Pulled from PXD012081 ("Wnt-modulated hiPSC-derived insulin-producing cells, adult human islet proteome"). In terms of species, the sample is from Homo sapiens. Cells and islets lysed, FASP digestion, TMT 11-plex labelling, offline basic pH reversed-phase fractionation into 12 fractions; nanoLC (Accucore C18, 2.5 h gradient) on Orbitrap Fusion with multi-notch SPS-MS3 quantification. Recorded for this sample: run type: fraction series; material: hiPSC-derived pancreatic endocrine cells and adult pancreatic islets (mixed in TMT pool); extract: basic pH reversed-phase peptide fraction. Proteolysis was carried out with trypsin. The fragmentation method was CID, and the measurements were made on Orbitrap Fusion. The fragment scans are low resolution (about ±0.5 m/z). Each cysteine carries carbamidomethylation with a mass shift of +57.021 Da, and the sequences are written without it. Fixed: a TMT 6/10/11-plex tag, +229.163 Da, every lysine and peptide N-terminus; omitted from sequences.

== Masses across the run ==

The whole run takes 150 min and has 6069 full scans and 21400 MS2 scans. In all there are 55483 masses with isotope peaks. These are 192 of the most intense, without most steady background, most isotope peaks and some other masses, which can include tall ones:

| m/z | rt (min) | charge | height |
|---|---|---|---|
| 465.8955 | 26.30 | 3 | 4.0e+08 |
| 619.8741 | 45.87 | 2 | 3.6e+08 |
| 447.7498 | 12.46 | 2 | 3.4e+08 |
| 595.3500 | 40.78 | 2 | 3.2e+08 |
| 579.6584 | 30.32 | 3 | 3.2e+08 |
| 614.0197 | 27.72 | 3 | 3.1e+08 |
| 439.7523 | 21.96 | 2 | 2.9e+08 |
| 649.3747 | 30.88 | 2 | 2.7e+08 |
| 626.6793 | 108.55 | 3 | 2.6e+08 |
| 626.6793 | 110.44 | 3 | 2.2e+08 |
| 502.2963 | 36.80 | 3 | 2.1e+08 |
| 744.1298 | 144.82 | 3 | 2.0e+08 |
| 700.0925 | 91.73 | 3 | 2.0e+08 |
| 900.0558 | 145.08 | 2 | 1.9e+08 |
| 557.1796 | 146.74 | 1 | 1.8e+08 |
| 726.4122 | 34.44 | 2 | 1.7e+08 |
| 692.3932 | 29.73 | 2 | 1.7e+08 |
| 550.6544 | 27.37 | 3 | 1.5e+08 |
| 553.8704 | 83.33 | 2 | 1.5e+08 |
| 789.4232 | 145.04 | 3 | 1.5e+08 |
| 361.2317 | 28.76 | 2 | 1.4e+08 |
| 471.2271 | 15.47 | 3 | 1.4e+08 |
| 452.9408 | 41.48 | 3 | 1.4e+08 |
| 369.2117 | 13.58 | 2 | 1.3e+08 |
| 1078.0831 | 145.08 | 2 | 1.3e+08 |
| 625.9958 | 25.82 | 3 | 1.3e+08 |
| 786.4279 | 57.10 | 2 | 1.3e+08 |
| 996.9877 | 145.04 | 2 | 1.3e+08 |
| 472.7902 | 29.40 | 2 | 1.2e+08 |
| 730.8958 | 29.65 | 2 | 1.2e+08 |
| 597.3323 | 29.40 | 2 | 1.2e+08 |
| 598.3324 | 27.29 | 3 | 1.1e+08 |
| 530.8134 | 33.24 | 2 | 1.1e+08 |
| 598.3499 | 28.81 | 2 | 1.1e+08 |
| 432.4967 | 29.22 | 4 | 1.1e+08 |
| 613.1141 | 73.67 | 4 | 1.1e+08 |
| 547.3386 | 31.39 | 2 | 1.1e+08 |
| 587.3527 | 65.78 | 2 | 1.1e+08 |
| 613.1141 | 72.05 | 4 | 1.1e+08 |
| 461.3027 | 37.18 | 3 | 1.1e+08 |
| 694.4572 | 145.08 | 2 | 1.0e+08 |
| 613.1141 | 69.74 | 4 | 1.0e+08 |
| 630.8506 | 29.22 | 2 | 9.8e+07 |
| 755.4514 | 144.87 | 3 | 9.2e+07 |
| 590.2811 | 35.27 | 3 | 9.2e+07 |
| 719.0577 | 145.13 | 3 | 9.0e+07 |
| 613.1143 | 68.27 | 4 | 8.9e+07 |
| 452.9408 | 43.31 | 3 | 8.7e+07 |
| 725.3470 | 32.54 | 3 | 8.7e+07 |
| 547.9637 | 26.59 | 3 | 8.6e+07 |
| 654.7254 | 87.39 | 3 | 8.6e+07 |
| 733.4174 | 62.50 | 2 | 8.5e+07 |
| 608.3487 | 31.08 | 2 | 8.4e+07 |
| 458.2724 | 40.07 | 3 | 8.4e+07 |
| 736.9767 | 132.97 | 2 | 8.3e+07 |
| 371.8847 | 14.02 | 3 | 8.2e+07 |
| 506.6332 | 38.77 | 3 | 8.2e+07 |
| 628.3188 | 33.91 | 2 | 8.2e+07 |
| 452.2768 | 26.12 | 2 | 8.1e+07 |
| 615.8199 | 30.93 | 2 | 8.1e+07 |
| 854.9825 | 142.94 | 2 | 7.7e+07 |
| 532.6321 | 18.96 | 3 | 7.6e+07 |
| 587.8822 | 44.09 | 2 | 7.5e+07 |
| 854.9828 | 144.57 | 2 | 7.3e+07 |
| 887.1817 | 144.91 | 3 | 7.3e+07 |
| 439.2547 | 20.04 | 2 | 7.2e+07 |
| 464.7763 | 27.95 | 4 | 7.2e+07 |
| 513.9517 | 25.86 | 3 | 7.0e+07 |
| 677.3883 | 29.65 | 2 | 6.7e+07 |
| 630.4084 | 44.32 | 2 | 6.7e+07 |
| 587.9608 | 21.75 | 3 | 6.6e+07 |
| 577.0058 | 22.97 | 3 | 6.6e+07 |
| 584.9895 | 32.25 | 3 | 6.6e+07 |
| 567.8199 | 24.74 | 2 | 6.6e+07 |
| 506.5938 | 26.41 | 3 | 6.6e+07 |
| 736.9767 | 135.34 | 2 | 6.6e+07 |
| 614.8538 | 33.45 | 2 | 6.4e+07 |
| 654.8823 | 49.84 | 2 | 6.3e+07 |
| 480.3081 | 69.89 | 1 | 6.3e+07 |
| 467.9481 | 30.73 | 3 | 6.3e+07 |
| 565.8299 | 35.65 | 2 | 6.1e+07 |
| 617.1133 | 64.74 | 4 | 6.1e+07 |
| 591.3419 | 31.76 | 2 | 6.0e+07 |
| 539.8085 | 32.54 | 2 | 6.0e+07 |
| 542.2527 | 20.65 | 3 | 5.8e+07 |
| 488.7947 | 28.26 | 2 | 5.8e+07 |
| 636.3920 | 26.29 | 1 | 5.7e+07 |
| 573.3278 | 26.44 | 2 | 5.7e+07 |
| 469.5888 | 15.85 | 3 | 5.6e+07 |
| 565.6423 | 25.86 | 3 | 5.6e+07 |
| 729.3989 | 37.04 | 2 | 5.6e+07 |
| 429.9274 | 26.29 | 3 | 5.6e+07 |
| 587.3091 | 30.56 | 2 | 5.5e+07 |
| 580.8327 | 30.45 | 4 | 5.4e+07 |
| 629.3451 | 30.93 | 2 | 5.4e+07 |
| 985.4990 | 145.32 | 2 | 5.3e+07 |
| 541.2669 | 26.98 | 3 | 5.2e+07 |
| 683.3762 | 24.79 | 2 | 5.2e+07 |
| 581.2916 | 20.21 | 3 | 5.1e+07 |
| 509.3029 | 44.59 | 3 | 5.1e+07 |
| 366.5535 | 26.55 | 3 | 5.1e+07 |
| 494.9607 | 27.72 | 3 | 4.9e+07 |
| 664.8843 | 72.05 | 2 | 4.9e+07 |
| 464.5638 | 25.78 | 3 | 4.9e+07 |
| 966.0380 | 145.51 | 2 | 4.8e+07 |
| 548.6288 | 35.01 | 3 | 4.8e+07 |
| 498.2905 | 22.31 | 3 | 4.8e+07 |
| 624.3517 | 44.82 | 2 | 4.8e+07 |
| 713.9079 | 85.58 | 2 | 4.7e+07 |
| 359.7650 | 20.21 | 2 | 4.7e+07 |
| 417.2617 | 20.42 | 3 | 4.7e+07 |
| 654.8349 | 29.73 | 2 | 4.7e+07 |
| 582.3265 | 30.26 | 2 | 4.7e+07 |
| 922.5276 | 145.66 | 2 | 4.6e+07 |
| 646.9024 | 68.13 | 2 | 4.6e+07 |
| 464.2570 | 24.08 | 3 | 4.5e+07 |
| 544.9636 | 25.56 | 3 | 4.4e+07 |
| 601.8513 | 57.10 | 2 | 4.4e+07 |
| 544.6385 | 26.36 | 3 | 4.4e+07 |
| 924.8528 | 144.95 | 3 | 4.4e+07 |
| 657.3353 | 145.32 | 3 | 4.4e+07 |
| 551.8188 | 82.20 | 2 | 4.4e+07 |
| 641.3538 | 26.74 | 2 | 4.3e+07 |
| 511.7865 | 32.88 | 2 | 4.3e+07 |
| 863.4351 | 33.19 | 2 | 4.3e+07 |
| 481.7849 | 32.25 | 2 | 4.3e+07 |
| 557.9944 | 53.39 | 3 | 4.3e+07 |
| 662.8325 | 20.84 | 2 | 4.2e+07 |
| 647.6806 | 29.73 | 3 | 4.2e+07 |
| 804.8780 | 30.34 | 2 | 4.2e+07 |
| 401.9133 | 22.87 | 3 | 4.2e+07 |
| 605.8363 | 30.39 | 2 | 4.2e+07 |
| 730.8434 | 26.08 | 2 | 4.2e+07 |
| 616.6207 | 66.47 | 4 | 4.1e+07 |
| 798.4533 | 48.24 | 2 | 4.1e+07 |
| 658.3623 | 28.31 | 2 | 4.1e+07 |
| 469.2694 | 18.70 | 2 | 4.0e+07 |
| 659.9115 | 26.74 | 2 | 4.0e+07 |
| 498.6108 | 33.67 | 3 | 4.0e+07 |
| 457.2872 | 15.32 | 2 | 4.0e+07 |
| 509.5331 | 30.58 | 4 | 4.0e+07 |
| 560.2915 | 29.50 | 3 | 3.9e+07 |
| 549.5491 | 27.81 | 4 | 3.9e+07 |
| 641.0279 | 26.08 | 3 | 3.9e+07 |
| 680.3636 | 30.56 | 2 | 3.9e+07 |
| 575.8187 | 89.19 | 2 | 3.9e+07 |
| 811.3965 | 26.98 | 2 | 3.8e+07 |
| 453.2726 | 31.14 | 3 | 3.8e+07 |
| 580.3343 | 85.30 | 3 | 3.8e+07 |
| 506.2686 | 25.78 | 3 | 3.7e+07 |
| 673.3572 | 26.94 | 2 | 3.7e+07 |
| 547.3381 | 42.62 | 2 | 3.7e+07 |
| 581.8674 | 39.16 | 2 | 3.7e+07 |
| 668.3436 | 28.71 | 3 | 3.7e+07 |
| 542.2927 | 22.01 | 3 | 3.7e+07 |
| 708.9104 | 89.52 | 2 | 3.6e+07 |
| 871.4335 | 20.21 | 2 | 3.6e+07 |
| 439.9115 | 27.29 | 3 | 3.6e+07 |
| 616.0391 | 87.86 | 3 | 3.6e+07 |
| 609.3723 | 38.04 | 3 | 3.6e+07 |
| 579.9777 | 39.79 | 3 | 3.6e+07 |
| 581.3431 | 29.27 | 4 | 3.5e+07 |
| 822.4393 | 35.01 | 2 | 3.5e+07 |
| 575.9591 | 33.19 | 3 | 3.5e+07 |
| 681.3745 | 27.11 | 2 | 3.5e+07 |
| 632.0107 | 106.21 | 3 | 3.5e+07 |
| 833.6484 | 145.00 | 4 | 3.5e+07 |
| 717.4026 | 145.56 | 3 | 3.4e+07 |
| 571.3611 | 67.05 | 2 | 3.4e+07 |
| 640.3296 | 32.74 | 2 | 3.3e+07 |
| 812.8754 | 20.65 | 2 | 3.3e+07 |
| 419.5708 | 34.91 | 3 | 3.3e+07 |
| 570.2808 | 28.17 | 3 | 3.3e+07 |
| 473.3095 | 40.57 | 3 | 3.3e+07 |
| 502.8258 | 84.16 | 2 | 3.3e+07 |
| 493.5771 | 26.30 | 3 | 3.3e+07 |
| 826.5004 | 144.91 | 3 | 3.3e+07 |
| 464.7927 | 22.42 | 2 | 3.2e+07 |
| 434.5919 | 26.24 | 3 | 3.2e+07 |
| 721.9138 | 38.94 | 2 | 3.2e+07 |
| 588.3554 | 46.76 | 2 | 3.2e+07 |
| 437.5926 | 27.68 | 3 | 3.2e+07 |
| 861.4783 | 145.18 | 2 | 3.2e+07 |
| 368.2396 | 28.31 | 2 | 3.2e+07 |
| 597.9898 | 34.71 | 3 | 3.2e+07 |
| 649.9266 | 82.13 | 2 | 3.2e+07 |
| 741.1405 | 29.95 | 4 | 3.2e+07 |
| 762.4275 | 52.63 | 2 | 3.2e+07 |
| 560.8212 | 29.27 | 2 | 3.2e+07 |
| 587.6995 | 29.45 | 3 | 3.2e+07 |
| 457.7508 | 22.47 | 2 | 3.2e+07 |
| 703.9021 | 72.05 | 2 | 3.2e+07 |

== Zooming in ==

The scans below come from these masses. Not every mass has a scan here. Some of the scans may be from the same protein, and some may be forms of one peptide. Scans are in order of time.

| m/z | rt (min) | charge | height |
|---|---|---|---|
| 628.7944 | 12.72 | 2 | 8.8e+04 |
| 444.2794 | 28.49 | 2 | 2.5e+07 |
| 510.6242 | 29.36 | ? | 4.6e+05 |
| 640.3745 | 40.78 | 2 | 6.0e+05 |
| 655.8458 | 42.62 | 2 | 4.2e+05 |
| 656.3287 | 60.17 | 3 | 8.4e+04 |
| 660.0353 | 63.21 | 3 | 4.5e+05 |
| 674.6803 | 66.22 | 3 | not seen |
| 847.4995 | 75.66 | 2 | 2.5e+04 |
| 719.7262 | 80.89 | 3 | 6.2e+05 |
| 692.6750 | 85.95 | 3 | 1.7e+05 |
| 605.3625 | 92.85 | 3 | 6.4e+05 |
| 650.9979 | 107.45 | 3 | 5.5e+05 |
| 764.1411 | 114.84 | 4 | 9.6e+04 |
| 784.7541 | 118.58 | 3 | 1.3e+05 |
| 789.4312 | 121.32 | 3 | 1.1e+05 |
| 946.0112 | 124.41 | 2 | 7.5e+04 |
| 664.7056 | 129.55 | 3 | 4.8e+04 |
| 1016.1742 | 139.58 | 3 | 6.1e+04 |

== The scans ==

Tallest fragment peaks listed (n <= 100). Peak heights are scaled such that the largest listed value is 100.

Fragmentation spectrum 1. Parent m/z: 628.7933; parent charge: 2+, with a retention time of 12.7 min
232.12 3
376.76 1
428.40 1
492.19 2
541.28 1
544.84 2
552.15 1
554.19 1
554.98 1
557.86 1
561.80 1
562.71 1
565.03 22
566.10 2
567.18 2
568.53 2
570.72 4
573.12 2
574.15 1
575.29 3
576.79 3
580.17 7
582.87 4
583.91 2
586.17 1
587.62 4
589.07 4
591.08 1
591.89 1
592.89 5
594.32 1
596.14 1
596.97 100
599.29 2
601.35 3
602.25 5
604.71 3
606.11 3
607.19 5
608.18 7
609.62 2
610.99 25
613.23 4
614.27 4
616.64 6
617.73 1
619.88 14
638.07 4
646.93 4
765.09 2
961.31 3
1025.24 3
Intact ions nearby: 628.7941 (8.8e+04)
Assignments: [(232.12, "y2 +GR"), (1025.24, "b7"), (575.29, "b3-H2O"), (565.03, "a3"), (619.88, "precursor-H2O²⁺")]
Plausible peptides:
1. M(+15.99)DTM(+15.99)IGDGR: strong

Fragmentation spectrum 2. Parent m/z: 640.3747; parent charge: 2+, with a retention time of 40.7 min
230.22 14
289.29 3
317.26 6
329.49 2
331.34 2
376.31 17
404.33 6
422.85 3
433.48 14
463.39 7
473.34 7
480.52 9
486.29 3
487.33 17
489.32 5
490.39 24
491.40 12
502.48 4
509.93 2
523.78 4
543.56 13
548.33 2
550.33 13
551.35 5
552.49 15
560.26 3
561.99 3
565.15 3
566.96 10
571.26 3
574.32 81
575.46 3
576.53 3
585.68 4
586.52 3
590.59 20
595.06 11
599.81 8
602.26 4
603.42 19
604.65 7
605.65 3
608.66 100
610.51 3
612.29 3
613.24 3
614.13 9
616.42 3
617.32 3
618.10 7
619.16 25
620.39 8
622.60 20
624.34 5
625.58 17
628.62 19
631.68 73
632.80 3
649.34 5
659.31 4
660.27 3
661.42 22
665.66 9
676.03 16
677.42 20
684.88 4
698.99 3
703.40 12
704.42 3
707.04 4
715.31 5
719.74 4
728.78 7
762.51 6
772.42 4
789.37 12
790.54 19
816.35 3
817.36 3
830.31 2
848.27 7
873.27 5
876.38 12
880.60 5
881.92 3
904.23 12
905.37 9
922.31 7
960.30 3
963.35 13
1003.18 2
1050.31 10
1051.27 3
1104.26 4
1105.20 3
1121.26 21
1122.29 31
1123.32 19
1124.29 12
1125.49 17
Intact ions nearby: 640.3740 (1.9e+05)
Assignments: [(490.39, "y2 +NK"), (603.42, "y3 +I"), (317.26, "b1 +S"), (404.33, "b2 +S"), (677.42, "b4 +SW"), (790.54, "b5 +I"), (659.31, "b4-H2O"), (289.29, "a1"), (463.39, "a3"), (762.51, "a5"), (376.31, "y1 or a2"), (631.68, "precursor-H2O²⁺")]
Plausible peptides:
1. SSSWINK: very strong

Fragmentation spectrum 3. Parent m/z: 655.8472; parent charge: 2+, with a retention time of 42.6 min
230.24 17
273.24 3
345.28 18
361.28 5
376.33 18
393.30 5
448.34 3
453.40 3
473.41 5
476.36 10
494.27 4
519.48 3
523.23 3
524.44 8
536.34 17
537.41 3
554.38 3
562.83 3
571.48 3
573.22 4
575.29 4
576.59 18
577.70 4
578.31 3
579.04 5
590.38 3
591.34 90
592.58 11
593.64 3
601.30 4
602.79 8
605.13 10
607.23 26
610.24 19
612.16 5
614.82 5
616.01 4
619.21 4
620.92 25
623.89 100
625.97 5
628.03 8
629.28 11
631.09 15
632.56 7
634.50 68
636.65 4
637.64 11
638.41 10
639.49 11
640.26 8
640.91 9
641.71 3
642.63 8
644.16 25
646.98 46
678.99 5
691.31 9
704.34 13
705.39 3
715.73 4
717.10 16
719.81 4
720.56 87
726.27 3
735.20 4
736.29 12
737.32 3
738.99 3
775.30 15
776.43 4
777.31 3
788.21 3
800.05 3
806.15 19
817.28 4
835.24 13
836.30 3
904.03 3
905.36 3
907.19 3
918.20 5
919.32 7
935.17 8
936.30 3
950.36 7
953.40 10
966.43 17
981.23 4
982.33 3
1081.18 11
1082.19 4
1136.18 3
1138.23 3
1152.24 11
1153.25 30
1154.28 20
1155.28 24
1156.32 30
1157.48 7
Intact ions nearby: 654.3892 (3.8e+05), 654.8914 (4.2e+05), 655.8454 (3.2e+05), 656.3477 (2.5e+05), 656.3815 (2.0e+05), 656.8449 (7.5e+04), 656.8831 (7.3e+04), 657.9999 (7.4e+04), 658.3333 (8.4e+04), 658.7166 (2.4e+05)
Assignments: [(376.33, "y1 +K"), (536.34, "y2 +C"), (607.23, "y3 +A"), (720.56, "y4 +L"), (835.24, "y5 +D"), (966.43, "y6 +M"), (345.28, "b1 +D"), (476.36, "b2 +M"), (591.34, "b3 +D"), (704.34, "b4 +L"), (775.30, "b5 +A"), (590.38, "y3-NH3"), (573.22, "b3-H2O"), (448.34, "a2"), (646.98, "precursor-H2O²⁺"), (537.41, "y2 M+1"), (705.39, "b4 M+1"), (776.43, "b5 M+1"), (836.30, "y5 M+1")]
Plausible peptides:
1. DMDLACK: very strong

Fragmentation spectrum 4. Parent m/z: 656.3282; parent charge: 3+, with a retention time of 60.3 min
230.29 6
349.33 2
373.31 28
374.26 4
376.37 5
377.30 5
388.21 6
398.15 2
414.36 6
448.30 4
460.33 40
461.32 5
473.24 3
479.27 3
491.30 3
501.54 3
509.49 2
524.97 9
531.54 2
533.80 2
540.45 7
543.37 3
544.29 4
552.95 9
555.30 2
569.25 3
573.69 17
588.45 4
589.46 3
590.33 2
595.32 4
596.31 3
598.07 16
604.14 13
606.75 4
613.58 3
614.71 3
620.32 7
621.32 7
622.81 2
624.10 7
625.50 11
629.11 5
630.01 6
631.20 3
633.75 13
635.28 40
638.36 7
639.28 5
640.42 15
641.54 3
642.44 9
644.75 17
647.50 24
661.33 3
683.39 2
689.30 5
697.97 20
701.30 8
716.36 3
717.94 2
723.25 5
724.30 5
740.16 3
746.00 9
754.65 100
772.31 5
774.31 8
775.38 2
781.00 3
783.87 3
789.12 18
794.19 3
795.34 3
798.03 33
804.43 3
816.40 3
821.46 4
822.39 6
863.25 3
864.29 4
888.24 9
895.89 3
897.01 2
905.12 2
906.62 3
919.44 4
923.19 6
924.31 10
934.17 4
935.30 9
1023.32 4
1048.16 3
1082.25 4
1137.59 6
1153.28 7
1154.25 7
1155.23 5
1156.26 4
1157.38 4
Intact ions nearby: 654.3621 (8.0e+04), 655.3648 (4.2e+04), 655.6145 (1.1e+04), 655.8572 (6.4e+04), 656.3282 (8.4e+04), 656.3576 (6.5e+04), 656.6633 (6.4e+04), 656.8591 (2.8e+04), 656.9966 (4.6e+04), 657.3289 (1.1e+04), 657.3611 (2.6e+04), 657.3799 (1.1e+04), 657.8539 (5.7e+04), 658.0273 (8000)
Assignments: [(373.31, "y3 +PTR"), (701.30, "y6 +QLS"), (919.44, "y8 +M(+15.99)A"), (414.36, "b2 +AI"), (661.33, "b4 +SC"), (524.97, "b7²⁺ +LNC"), (598.07, "b8²⁺ +M(+15.99)"), (633.75, "b9²⁺ +A"), (697.97, "b10²⁺ +Q"), (754.65, "b11²⁺ +L"), (798.03, "b12²⁺ +S"), (644.75, "y11-H2O²⁺"), (789.12, "b12-H2O²⁺"), (460.33, "y4 or y8²⁺"), (888.24, "b14-H2O²⁺ or b6"), (374.26, "y3 M+1")]
Plausible peptides:
1. AISCLNCM(+15.99)AQLSPTR: very strong

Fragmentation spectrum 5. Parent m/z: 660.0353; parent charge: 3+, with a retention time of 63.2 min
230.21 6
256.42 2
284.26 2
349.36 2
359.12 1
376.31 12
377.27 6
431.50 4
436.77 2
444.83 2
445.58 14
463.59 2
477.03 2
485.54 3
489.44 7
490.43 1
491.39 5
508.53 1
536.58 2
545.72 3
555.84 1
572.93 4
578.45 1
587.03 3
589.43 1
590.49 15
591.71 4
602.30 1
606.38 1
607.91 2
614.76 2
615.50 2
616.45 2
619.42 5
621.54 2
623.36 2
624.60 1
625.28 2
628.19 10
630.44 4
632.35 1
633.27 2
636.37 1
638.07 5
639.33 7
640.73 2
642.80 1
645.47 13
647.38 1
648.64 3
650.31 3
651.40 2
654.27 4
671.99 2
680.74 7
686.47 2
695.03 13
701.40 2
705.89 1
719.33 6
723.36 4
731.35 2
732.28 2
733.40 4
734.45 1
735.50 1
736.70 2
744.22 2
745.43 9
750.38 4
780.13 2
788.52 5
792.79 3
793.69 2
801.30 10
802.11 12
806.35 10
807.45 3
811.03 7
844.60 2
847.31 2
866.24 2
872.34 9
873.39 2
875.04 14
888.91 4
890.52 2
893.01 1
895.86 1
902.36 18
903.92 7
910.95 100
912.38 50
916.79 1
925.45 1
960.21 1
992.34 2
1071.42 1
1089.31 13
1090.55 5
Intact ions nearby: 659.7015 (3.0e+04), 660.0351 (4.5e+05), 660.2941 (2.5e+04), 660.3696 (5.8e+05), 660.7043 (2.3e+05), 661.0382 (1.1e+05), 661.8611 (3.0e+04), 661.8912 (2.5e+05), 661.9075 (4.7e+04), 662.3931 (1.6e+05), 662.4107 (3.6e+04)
Assignments: [(376.31, "y1 +K"), (489.44, "y2 +I"), (590.49, "y3 +T"), (806.35, "y5 +SE"), (801.30, "y11²⁺"), (491.39, "b2 +FN"), (619.42, "b3 +Q"), (733.40, "b4 +N"), (445.58, "b5²⁺ +R"), (587.03, "b7²⁺ +PW"), (630.44, "b8²⁺ +S"), (695.03, "b9²⁺ +E"), (745.43, "b10²⁺ +T"), (802.11, "b11²⁺ +I"), (701.40, "y4-H2O"), (788.52, "y5-H2O"), (490.43, "y2 M+1"), (734.45, "b4 M+1"), (807.45, "y5 M+1")]
Plausible peptides:
1. FNQNRPWSETIK: very strong

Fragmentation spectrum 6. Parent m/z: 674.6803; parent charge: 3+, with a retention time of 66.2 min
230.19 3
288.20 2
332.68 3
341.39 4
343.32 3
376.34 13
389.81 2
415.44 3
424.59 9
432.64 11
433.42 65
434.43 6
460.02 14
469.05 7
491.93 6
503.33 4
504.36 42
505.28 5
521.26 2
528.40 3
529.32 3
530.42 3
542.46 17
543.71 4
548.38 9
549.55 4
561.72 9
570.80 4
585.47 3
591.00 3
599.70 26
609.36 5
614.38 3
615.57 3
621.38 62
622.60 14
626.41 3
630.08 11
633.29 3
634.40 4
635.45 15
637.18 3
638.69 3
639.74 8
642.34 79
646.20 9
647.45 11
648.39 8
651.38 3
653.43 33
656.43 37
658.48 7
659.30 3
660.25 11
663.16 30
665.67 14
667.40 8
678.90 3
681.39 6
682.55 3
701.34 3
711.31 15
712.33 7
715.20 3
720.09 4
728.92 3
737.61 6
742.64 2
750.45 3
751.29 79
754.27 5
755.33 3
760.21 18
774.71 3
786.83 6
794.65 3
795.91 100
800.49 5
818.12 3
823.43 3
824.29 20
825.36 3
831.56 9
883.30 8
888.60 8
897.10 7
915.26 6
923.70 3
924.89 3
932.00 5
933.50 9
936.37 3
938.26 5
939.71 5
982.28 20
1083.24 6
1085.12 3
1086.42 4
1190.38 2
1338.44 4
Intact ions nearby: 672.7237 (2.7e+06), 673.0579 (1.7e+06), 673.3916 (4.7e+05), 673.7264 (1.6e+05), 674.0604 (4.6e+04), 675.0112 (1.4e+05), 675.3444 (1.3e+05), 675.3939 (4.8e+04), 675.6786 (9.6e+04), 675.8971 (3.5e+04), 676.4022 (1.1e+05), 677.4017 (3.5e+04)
Assignments: [(548.38, "y4"), (711.31, "y5 +Y"), (824.29, "y6 +I"), (343.32, "b1 +L"), (681.39, "b4 +HSN"), (433.42, "b6²⁺ +PS"), (936.37, "b7 +A"), (542.46, "b8²⁺ +F"), (599.70, "b9²⁺ +N"), (460.02, "b7-H2O²⁺"), (653.43, "a4"), (549.55, "y4 M+1"), (682.55, "b4 M+1"), (712.33, "y5 M+1"), (825.36, "y6 M+1")]
Plausible peptides:
1. LHSNPSAFNIYCNVR at M+1: weak
2. LHSNPSAFN(+0.98)IYCNVR: very weak

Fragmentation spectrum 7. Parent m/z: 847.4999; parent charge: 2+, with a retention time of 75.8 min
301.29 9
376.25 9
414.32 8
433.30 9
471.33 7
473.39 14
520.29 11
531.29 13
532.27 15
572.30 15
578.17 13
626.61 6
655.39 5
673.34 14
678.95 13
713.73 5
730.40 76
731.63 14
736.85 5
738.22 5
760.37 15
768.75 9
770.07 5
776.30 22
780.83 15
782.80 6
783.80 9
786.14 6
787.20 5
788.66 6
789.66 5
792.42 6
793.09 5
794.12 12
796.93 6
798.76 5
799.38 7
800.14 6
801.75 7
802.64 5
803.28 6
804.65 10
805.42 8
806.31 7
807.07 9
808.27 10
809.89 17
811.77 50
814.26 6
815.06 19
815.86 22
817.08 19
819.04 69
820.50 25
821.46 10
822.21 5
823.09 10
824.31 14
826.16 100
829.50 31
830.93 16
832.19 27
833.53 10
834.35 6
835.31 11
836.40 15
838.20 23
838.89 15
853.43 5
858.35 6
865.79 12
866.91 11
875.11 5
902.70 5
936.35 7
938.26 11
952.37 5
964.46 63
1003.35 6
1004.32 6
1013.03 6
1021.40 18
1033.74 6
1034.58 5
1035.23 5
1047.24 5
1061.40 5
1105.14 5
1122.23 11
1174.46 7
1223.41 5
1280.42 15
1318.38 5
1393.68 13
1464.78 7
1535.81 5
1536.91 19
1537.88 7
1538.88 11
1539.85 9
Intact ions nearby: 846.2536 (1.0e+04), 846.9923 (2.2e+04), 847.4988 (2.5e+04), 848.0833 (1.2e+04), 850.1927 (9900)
Assignments: [(376.25, "y1 +K"), (433.30, "y2 +G"), (520.29, "y3 +S"), (730.40, "y5 +PL"), (1021.40, "y7 +YQ"), (1393.68, "y11"), (301.29, "b1 +A"), (414.32, "b2 +L"), (471.33, "b3 +G"), (572.30, "b4 +T"), (673.34, "b5 +T"), (836.40, "b6 +Y"), (964.46, "b7 +Q"), (1061.40, "b8 +P"), (1174.46, "b9 +L"), (655.39, "b5-H2O")]
Plausible peptides:
1. ALGTTYQPLSGK: very strong

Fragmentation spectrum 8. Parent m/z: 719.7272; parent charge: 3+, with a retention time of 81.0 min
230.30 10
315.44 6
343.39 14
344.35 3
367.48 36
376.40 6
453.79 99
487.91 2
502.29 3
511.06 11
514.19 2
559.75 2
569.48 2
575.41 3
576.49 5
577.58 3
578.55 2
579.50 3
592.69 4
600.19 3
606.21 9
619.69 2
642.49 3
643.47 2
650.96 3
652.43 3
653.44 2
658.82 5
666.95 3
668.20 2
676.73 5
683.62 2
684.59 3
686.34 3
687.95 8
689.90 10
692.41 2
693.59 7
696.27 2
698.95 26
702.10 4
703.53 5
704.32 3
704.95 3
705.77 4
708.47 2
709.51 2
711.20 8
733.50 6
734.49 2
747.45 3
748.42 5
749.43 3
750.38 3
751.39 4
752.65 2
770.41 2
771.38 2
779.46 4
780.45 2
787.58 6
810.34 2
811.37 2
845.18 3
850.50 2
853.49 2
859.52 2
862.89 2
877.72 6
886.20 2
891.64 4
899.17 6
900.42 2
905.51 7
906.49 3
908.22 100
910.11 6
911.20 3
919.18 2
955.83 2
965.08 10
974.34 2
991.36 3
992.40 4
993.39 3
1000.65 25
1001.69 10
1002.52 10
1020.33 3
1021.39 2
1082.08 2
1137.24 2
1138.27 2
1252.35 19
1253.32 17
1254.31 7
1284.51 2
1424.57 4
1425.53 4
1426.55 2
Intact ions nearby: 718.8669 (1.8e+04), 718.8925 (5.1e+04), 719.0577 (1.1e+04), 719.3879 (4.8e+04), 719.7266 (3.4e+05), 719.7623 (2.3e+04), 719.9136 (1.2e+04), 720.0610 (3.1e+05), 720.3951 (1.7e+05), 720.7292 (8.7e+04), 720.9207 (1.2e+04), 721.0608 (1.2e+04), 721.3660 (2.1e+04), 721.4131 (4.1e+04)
Assignments: [(733.50, "y2 +KK"), (367.48, "y2²⁺"), (905.51, "y4 +GD"), (453.79, "y4²⁺"), (511.06, "y5²⁺ +N(+0.98)"), (779.46, "y9²⁺"), (859.52, "y10²⁺ +C"), (908.22, "y11²⁺ +P"), (343.39, "b1 +L"), (974.34, "b6"), (1252.35, "b8 +YN(+0.98)"), (1424.57, "b10 +GD"), (891.64, "b11²⁺ +K"), (1002.52, "y5-H2O"), (734.49, "y2 M+1"), (906.49, "y4 M+1"), (1253.32, "b8 M+1"), (1425.53, "b10 M+1")]
Plausible peptides:
1. LPCICTYN(+0.98)GDKK: very strong

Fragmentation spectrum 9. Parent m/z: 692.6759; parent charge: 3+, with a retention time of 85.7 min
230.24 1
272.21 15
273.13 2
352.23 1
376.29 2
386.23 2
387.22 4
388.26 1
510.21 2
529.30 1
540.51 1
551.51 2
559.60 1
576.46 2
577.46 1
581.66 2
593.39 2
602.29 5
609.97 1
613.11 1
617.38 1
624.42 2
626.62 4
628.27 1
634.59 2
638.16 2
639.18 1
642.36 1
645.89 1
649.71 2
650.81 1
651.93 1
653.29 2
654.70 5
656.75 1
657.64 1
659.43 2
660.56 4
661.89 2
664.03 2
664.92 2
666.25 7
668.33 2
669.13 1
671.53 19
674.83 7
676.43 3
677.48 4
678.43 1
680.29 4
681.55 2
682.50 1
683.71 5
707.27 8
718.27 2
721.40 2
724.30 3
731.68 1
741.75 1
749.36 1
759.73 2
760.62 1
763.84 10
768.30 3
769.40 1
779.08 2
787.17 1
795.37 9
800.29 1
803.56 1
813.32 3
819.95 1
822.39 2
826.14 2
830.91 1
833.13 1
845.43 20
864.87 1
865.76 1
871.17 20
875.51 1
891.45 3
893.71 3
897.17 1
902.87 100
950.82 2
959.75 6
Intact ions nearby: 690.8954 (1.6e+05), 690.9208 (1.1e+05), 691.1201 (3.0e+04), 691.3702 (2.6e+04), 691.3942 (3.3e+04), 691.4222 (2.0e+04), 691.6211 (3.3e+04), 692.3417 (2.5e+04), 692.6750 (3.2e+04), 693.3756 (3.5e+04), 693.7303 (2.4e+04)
Assignments: nothing assigned
Plausible peptides: unknown

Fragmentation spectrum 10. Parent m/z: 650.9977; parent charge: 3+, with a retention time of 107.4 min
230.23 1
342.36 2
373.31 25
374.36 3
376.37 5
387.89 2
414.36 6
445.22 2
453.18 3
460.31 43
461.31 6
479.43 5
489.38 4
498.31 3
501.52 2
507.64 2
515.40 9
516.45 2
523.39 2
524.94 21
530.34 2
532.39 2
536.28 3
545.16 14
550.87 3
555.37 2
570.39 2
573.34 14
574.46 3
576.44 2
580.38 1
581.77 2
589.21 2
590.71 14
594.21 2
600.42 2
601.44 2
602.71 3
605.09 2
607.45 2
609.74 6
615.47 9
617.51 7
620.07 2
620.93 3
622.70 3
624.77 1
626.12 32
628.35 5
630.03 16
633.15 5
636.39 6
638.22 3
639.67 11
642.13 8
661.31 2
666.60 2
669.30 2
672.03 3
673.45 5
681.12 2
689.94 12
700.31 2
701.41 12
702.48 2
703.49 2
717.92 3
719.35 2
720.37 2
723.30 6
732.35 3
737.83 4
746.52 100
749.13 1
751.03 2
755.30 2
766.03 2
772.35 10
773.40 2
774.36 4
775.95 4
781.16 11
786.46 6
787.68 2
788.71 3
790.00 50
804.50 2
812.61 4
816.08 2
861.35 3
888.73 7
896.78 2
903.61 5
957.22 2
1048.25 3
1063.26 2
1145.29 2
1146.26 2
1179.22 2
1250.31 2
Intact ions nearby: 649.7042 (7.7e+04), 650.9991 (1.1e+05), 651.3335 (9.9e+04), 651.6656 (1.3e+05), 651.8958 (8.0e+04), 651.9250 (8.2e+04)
Against scan 4, the neutral mass is about 15.99 Da lighter. Shared peaks include that scan's b2, b4, b7²⁺, y3 and y6. Moved by the same mass, divided by the ion's charge: scan 4's b9²⁺ to 626.12, b10²⁺ to 689.94, b11²⁺ to 746.52, b12²⁺ to 790.00, y8 to 903.61.
Assignments: [(373.31, "y3 +PTR"), (460.31, "y4 +S"), (573.34, "y5 +L"), (701.41, "y6 +Q"), (772.35, "y7 +A"), (903.61, "y8 +M"), (532.39, "y9²⁺ +C"), (414.36, "b2 +AI"), (661.31, "b4 +SC"), (524.94, "b7²⁺ +LNC"), (590.71, "b8²⁺ +M"), (626.12, "b9²⁺ +A"), (689.94, "b10²⁺ +Q"), (746.52, "b11²⁺ +L"), (790.00, "b12²⁺ +S"), (781.16, "b12-H2O²⁺"), (374.36, "y3 M+1"), (461.31, "y4 M+1"), (574.46, "y5 M+1"), (702.48, "y6 M+1"), (773.40, "y7 M+1")]
Plausible peptides:
1. AISCLNCMAQLSPTR: very strong

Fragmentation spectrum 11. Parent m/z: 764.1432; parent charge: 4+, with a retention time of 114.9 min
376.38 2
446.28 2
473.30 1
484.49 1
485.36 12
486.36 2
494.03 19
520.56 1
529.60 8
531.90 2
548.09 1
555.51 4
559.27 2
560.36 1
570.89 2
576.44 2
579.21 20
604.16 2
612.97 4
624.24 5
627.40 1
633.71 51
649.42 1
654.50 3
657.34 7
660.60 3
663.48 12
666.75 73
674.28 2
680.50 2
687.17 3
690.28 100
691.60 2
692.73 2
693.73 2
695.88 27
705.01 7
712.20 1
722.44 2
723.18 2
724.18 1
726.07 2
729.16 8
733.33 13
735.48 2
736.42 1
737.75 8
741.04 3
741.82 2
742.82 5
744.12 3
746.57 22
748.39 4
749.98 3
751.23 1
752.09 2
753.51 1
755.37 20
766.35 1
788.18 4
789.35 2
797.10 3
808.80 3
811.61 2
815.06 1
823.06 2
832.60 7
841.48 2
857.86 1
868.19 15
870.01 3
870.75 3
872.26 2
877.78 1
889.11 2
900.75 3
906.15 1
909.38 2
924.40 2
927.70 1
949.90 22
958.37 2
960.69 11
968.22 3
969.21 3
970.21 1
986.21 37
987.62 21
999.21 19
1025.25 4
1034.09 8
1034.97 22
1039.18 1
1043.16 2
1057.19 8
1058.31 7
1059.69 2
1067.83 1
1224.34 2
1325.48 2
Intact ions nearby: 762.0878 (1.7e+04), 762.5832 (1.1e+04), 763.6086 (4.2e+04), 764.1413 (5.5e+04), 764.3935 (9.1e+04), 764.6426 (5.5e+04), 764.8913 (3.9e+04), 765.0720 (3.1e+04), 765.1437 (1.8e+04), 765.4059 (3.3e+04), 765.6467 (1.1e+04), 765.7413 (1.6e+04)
Assignments: [(986.21, "y9"), (494.03, "y9²⁺"), (529.60, "y10²⁺ +A"), (695.88, "y13²⁺ +AYV"), (797.10, "b10²⁺"), (868.19, "b12²⁺ +AA"), (949.90, "b13²⁺ +Y"), (633.71, "b13³⁺"), (999.21, "b14²⁺ +V"), (666.75, "b14³⁺"), (1034.97, "b15²⁺ +A"), (657.34, "y6-NH3"), (579.21, "b12³⁺ or y11²⁺"), (690.28, "b15³⁺ or b8²⁺"), (960.69, "b23³⁺ or y19-NH3²⁺")]
Plausible peptides:
1. DHYKDFGGDVAAYVAPTNDLN(+0.98)GVR: strong

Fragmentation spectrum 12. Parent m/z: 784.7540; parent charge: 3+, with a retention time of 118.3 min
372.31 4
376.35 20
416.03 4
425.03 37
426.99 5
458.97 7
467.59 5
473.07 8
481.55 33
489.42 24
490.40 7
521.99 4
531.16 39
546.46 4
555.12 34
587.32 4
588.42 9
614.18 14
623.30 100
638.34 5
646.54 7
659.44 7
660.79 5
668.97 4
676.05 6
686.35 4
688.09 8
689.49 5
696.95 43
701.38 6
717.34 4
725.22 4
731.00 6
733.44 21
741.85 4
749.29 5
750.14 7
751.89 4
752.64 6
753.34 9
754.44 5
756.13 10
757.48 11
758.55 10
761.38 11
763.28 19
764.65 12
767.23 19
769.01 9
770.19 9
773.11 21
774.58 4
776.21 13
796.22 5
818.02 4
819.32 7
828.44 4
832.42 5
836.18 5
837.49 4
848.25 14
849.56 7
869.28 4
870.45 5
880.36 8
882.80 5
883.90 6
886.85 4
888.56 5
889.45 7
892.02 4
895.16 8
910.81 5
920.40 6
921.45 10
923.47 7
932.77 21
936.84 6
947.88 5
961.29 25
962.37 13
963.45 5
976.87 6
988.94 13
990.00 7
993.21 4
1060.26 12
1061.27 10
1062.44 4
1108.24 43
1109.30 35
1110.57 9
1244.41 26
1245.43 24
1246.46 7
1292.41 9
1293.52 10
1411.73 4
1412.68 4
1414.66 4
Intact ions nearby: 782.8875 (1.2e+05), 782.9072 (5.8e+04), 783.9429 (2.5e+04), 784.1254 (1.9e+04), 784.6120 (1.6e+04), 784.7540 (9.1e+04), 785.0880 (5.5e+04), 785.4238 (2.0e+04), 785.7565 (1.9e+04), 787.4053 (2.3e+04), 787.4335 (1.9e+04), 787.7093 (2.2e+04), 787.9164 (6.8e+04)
Assignments: [(489.42, "y2 +LK"), (588.42, "y3 +V"), (819.32, "y5 +CA"), (1060.26, "y8 +PGS"), (531.16, "y8²⁺"), (1244.41, "y10 +PS"), (623.30, "y10²⁺"), (753.34, "y12²⁺ +IF"), (458.97, "b3 +AAS"), (848.25, "b6 +QNM(+15.99)"), (961.29, "b7 +I"), (1108.24, "b8 +F"), (1292.41, "b10 +PS"), (767.23, "b13²⁺ +PGS"), (932.77, "b16²⁺ +CAV"), (988.94, "b17²⁺ +L"), (490.40, "y2 M+1"), (962.37, "b7 M+1"), (1061.27, "y8 M+1"), (1109.30, "b8 M+1"), (1245.43, "y10 M+1")]
Plausible peptides:
1. AASQNM(+15.99)IFPSPGSCAVLK: very strong

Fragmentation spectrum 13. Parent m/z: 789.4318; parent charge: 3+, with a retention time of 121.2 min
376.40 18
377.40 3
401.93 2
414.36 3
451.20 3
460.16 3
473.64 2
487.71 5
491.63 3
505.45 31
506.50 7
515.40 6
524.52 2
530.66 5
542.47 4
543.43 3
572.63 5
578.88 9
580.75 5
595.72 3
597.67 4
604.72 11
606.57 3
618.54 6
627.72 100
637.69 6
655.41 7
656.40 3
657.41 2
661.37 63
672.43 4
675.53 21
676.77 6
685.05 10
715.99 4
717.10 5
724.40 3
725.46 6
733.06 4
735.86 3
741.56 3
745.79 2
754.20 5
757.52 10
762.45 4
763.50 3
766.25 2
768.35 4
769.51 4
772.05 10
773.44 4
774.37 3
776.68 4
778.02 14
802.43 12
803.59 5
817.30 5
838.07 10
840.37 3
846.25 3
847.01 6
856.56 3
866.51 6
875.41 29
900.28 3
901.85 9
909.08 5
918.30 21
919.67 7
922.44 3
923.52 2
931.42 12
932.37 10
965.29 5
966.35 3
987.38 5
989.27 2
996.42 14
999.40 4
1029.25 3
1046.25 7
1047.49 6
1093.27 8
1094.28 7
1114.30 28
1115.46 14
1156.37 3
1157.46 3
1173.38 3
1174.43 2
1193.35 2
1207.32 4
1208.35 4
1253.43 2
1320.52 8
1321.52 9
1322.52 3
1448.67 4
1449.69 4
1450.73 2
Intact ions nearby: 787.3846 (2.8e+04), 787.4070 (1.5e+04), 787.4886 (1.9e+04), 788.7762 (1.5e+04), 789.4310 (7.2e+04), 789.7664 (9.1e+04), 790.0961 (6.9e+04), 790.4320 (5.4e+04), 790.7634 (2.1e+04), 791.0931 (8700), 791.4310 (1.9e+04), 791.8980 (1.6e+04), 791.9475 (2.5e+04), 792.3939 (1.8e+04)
Assignments: [(376.40, "y1 +K"), (505.45, "y2 +E"), (675.53, "y4 +GL"), (918.30, "y6 +QD"), (414.36, "b2 +AI"), (655.41, "b4 +QI"), (802.43, "b5 +M(+15.99)"), (604.72, "b8²⁺ +YQN"), (1320.52, "b9 +L"), (1448.67, "b10 +Q"), (875.41, "b13²⁺ +QDG"), (931.42, "b14²⁺ +L"), (996.42, "b15²⁺ +E"), (377.40, "y1 M+1"), (506.50, "y2 M+1"), (656.40, "b4 M+1"), (803.59, "b5 M+1")]
Plausible peptides:
1. AIQIM(+15.99)YQNLQQDGLEK: very strong

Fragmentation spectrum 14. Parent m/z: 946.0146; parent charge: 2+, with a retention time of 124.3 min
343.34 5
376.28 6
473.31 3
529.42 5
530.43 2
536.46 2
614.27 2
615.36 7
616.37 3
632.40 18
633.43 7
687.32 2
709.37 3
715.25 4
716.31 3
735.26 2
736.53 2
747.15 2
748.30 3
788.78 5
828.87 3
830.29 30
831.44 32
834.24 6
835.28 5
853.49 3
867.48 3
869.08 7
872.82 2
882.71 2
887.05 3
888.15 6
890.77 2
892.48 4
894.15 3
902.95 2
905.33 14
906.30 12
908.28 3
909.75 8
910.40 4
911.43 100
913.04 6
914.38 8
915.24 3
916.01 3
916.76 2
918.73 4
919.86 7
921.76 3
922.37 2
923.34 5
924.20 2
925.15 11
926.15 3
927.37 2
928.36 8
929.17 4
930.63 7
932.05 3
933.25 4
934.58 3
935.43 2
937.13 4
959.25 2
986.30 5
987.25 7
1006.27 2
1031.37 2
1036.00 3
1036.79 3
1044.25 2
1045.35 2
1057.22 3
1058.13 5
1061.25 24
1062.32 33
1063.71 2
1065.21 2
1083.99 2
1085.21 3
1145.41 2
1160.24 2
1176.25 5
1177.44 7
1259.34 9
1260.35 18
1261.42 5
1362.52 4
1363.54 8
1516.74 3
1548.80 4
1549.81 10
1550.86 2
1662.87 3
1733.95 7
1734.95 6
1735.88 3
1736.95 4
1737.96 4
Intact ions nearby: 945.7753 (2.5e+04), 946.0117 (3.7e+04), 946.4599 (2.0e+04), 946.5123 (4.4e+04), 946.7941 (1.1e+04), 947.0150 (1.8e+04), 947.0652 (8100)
Assignments: [(376.28, "y1 +K"), (632.40, "y3 +QQ"), (747.15, "y4 +D"), (834.24, "y5 +S"), (905.33, "y6 +A"), (1061.25, "y8 +GV"), (1362.52, "y10 +WD"), (715.25, "b3 +LWW"), (830.29, "b4 +D"), (1259.34, "b9"), (614.27, "y3-H2O"), (687.32, "a3"), (633.43, "y3 M+1")]
Plausible peptides:
1. LWWDGVASDQQK: strong

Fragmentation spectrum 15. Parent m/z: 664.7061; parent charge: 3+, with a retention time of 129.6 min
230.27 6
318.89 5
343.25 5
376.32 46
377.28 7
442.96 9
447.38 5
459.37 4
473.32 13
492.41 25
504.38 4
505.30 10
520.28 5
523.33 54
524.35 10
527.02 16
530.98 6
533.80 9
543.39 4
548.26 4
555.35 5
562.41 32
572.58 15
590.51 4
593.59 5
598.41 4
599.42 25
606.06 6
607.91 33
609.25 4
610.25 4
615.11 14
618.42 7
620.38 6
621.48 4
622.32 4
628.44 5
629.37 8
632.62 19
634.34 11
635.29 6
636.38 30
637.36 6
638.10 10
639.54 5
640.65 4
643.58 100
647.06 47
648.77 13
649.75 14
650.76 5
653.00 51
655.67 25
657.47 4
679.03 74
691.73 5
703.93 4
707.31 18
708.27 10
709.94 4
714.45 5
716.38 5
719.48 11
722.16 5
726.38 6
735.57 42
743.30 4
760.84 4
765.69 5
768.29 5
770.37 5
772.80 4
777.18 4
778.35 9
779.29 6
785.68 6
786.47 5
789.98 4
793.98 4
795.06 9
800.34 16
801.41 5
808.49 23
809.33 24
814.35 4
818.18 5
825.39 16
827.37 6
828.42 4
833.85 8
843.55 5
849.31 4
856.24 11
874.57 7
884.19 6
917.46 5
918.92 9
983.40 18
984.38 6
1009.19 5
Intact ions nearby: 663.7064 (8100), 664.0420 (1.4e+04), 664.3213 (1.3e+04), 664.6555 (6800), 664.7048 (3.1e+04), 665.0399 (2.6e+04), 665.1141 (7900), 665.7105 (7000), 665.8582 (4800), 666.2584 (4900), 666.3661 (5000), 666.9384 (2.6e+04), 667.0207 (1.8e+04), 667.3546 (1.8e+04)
Assignments: [(376.32, "y1 +K"), (523.33, "y2 +M(+15.99)"), (636.38, "y3 +L"), (707.31, "y4 +A"), (778.35, "y5 +A"), (543.39, "b3 +ELA"), (657.47, "b4 +N"), (770.37, "b5 +L"), (827.37, "b6 +G"), (442.96, "b7²⁺ +G"), (983.40, "b8 +V"), (492.41, "b8²⁺"), (572.58, "b9²⁺ +C"), (607.91, "b10²⁺ +A"), (643.58, "b11²⁺ +A"), (679.03, "b12²⁺ +A"), (735.57, "b13²⁺ +L"), (634.34, "b11-H2O²⁺"), (505.30, "y7²⁺ or y2-H2O"), (377.28, "y1 M+1"), (524.35, "y2 M+1"), (637.36, "y3 M+1"), (708.27, "y4 M+1"), (779.29, "y5 M+1"), (828.42, "b6 M+1"), (984.38, "b8 M+1")]
Plausible peptides:
1. ELANLGGVCAAALM(+15.99)K: very strong

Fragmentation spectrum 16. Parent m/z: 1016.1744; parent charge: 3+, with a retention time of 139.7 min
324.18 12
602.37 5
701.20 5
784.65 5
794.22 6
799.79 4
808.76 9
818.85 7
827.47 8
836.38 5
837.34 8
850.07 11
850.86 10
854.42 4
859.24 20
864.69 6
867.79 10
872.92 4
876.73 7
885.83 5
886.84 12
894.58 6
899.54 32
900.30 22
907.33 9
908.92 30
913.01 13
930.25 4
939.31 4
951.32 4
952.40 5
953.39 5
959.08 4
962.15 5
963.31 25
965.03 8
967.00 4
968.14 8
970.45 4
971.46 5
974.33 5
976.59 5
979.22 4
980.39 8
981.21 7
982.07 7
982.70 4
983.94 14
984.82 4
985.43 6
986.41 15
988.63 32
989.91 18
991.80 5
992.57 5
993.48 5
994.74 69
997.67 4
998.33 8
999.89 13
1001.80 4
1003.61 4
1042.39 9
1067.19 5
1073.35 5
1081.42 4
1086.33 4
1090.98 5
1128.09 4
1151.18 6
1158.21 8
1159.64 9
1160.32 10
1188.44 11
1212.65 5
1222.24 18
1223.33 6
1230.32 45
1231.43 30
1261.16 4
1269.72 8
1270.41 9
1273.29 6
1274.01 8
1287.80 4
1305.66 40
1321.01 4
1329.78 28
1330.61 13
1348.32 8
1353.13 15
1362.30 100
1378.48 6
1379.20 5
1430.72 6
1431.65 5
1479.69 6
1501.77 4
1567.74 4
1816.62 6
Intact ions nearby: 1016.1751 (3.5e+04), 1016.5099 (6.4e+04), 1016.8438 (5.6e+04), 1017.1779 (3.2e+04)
Assignments: [(324.18, "y3 +PHA"), (1230.32, "y11"), (1430.72, "y13 +TV"), (1567.74, "y14 +H"), (913.01, "y17²⁺ +GVT"), (970.45, "y18²⁺ +D"), (1042.39, "y20²⁺ +SG"), (602.37, "b4"), (701.20, "b5 +V"), (963.31, "b7 +M(+15.99)D"), (1222.24, "b10 +SGD"), (1378.48, "b12 +GV"), (808.76, "b14²⁺ +TH"), (859.24, "b15²⁺ +T"), (1816.62, "b16 +V"), (908.92, "b16²⁺"), (1160.32, "b20²⁺"), (1188.44, "b21²⁺ +G"), (1305.66, "b23²⁺ +YA"), (1362.30, "b24²⁺ +L"), (986.41, "b26³⁺ +PH"), (989.91, "y19-H2O²⁺"), (1353.13, "b24-H2O²⁺"), (1270.41, "b22²⁺ or y24-H2O²⁺"), (1223.33, "b10 M+1"), (1231.43, "y11 M+1"), (1431.65, "y13 M+1")]
Plausible peptides:
1. TTGIVM(+15.99)DSGDGVTHTVPIYEGYALPHA: very strong

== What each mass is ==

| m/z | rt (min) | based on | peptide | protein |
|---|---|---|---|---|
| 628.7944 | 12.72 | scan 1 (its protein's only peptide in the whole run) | M(+15.99)DTM(+15.99)IGDGR | TNRC6C (rests on one peptide) |
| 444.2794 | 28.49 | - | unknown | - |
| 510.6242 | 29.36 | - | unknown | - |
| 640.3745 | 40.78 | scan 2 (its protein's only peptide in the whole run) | SSSWINK | PEX3 (rests on one peptide) |
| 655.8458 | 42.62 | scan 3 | DMDLACK | COA7 |
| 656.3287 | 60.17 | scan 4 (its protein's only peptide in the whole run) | AISCLNCM(+15.99)AQLSPTR | WFS1 (rests on one peptide) |
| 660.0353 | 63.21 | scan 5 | FNQNRPWSETIK | MED1 |
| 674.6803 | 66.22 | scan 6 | LHSNPSAFNIYCNVR at M+1 (uncertain) | MYCBP2 |
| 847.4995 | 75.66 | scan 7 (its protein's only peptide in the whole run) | ALGTTYQPLSGK | SMO (rests on one peptide) |
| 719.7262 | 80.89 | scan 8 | LPCICTYN(+0.98)GDKK | STRN3 |
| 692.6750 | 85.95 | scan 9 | unknown | - |
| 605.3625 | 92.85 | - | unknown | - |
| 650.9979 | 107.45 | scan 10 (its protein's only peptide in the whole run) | AISCLNCMAQLSPTR | WFS1 (rests on one peptide) |
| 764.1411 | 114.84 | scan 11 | DHYKDFGGDVAAYVAPTNDLN(+0.98)GVR | CLUH |
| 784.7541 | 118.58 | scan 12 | AASQNM(+15.99)IFPSPGSCAVLK | MYCBP2 |
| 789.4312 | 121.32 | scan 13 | AIQIM(+15.99)YQNLQQDGLEK | CPQ |
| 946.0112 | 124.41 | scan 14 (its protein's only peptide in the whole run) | LWWDGVASDQQK | MAN2B2 (rests on one peptide) |
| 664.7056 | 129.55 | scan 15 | ELANLGGVCAAALM(+15.99)K | MYCBP2 |
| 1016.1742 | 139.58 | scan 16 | TTGIVM(+15.99)DSGDGVTHTVPIYEGYALPHA | ACTG1 (or a close relative) |

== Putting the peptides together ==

- Scans 6, 12 and 15: 3 peptides of E3 ubiquitin-protein ligase MYCBP2 (MYCBP2, O75592). These scans cover residues 141-155, 2161-2175 and 3177-3194 of its 4678 residues.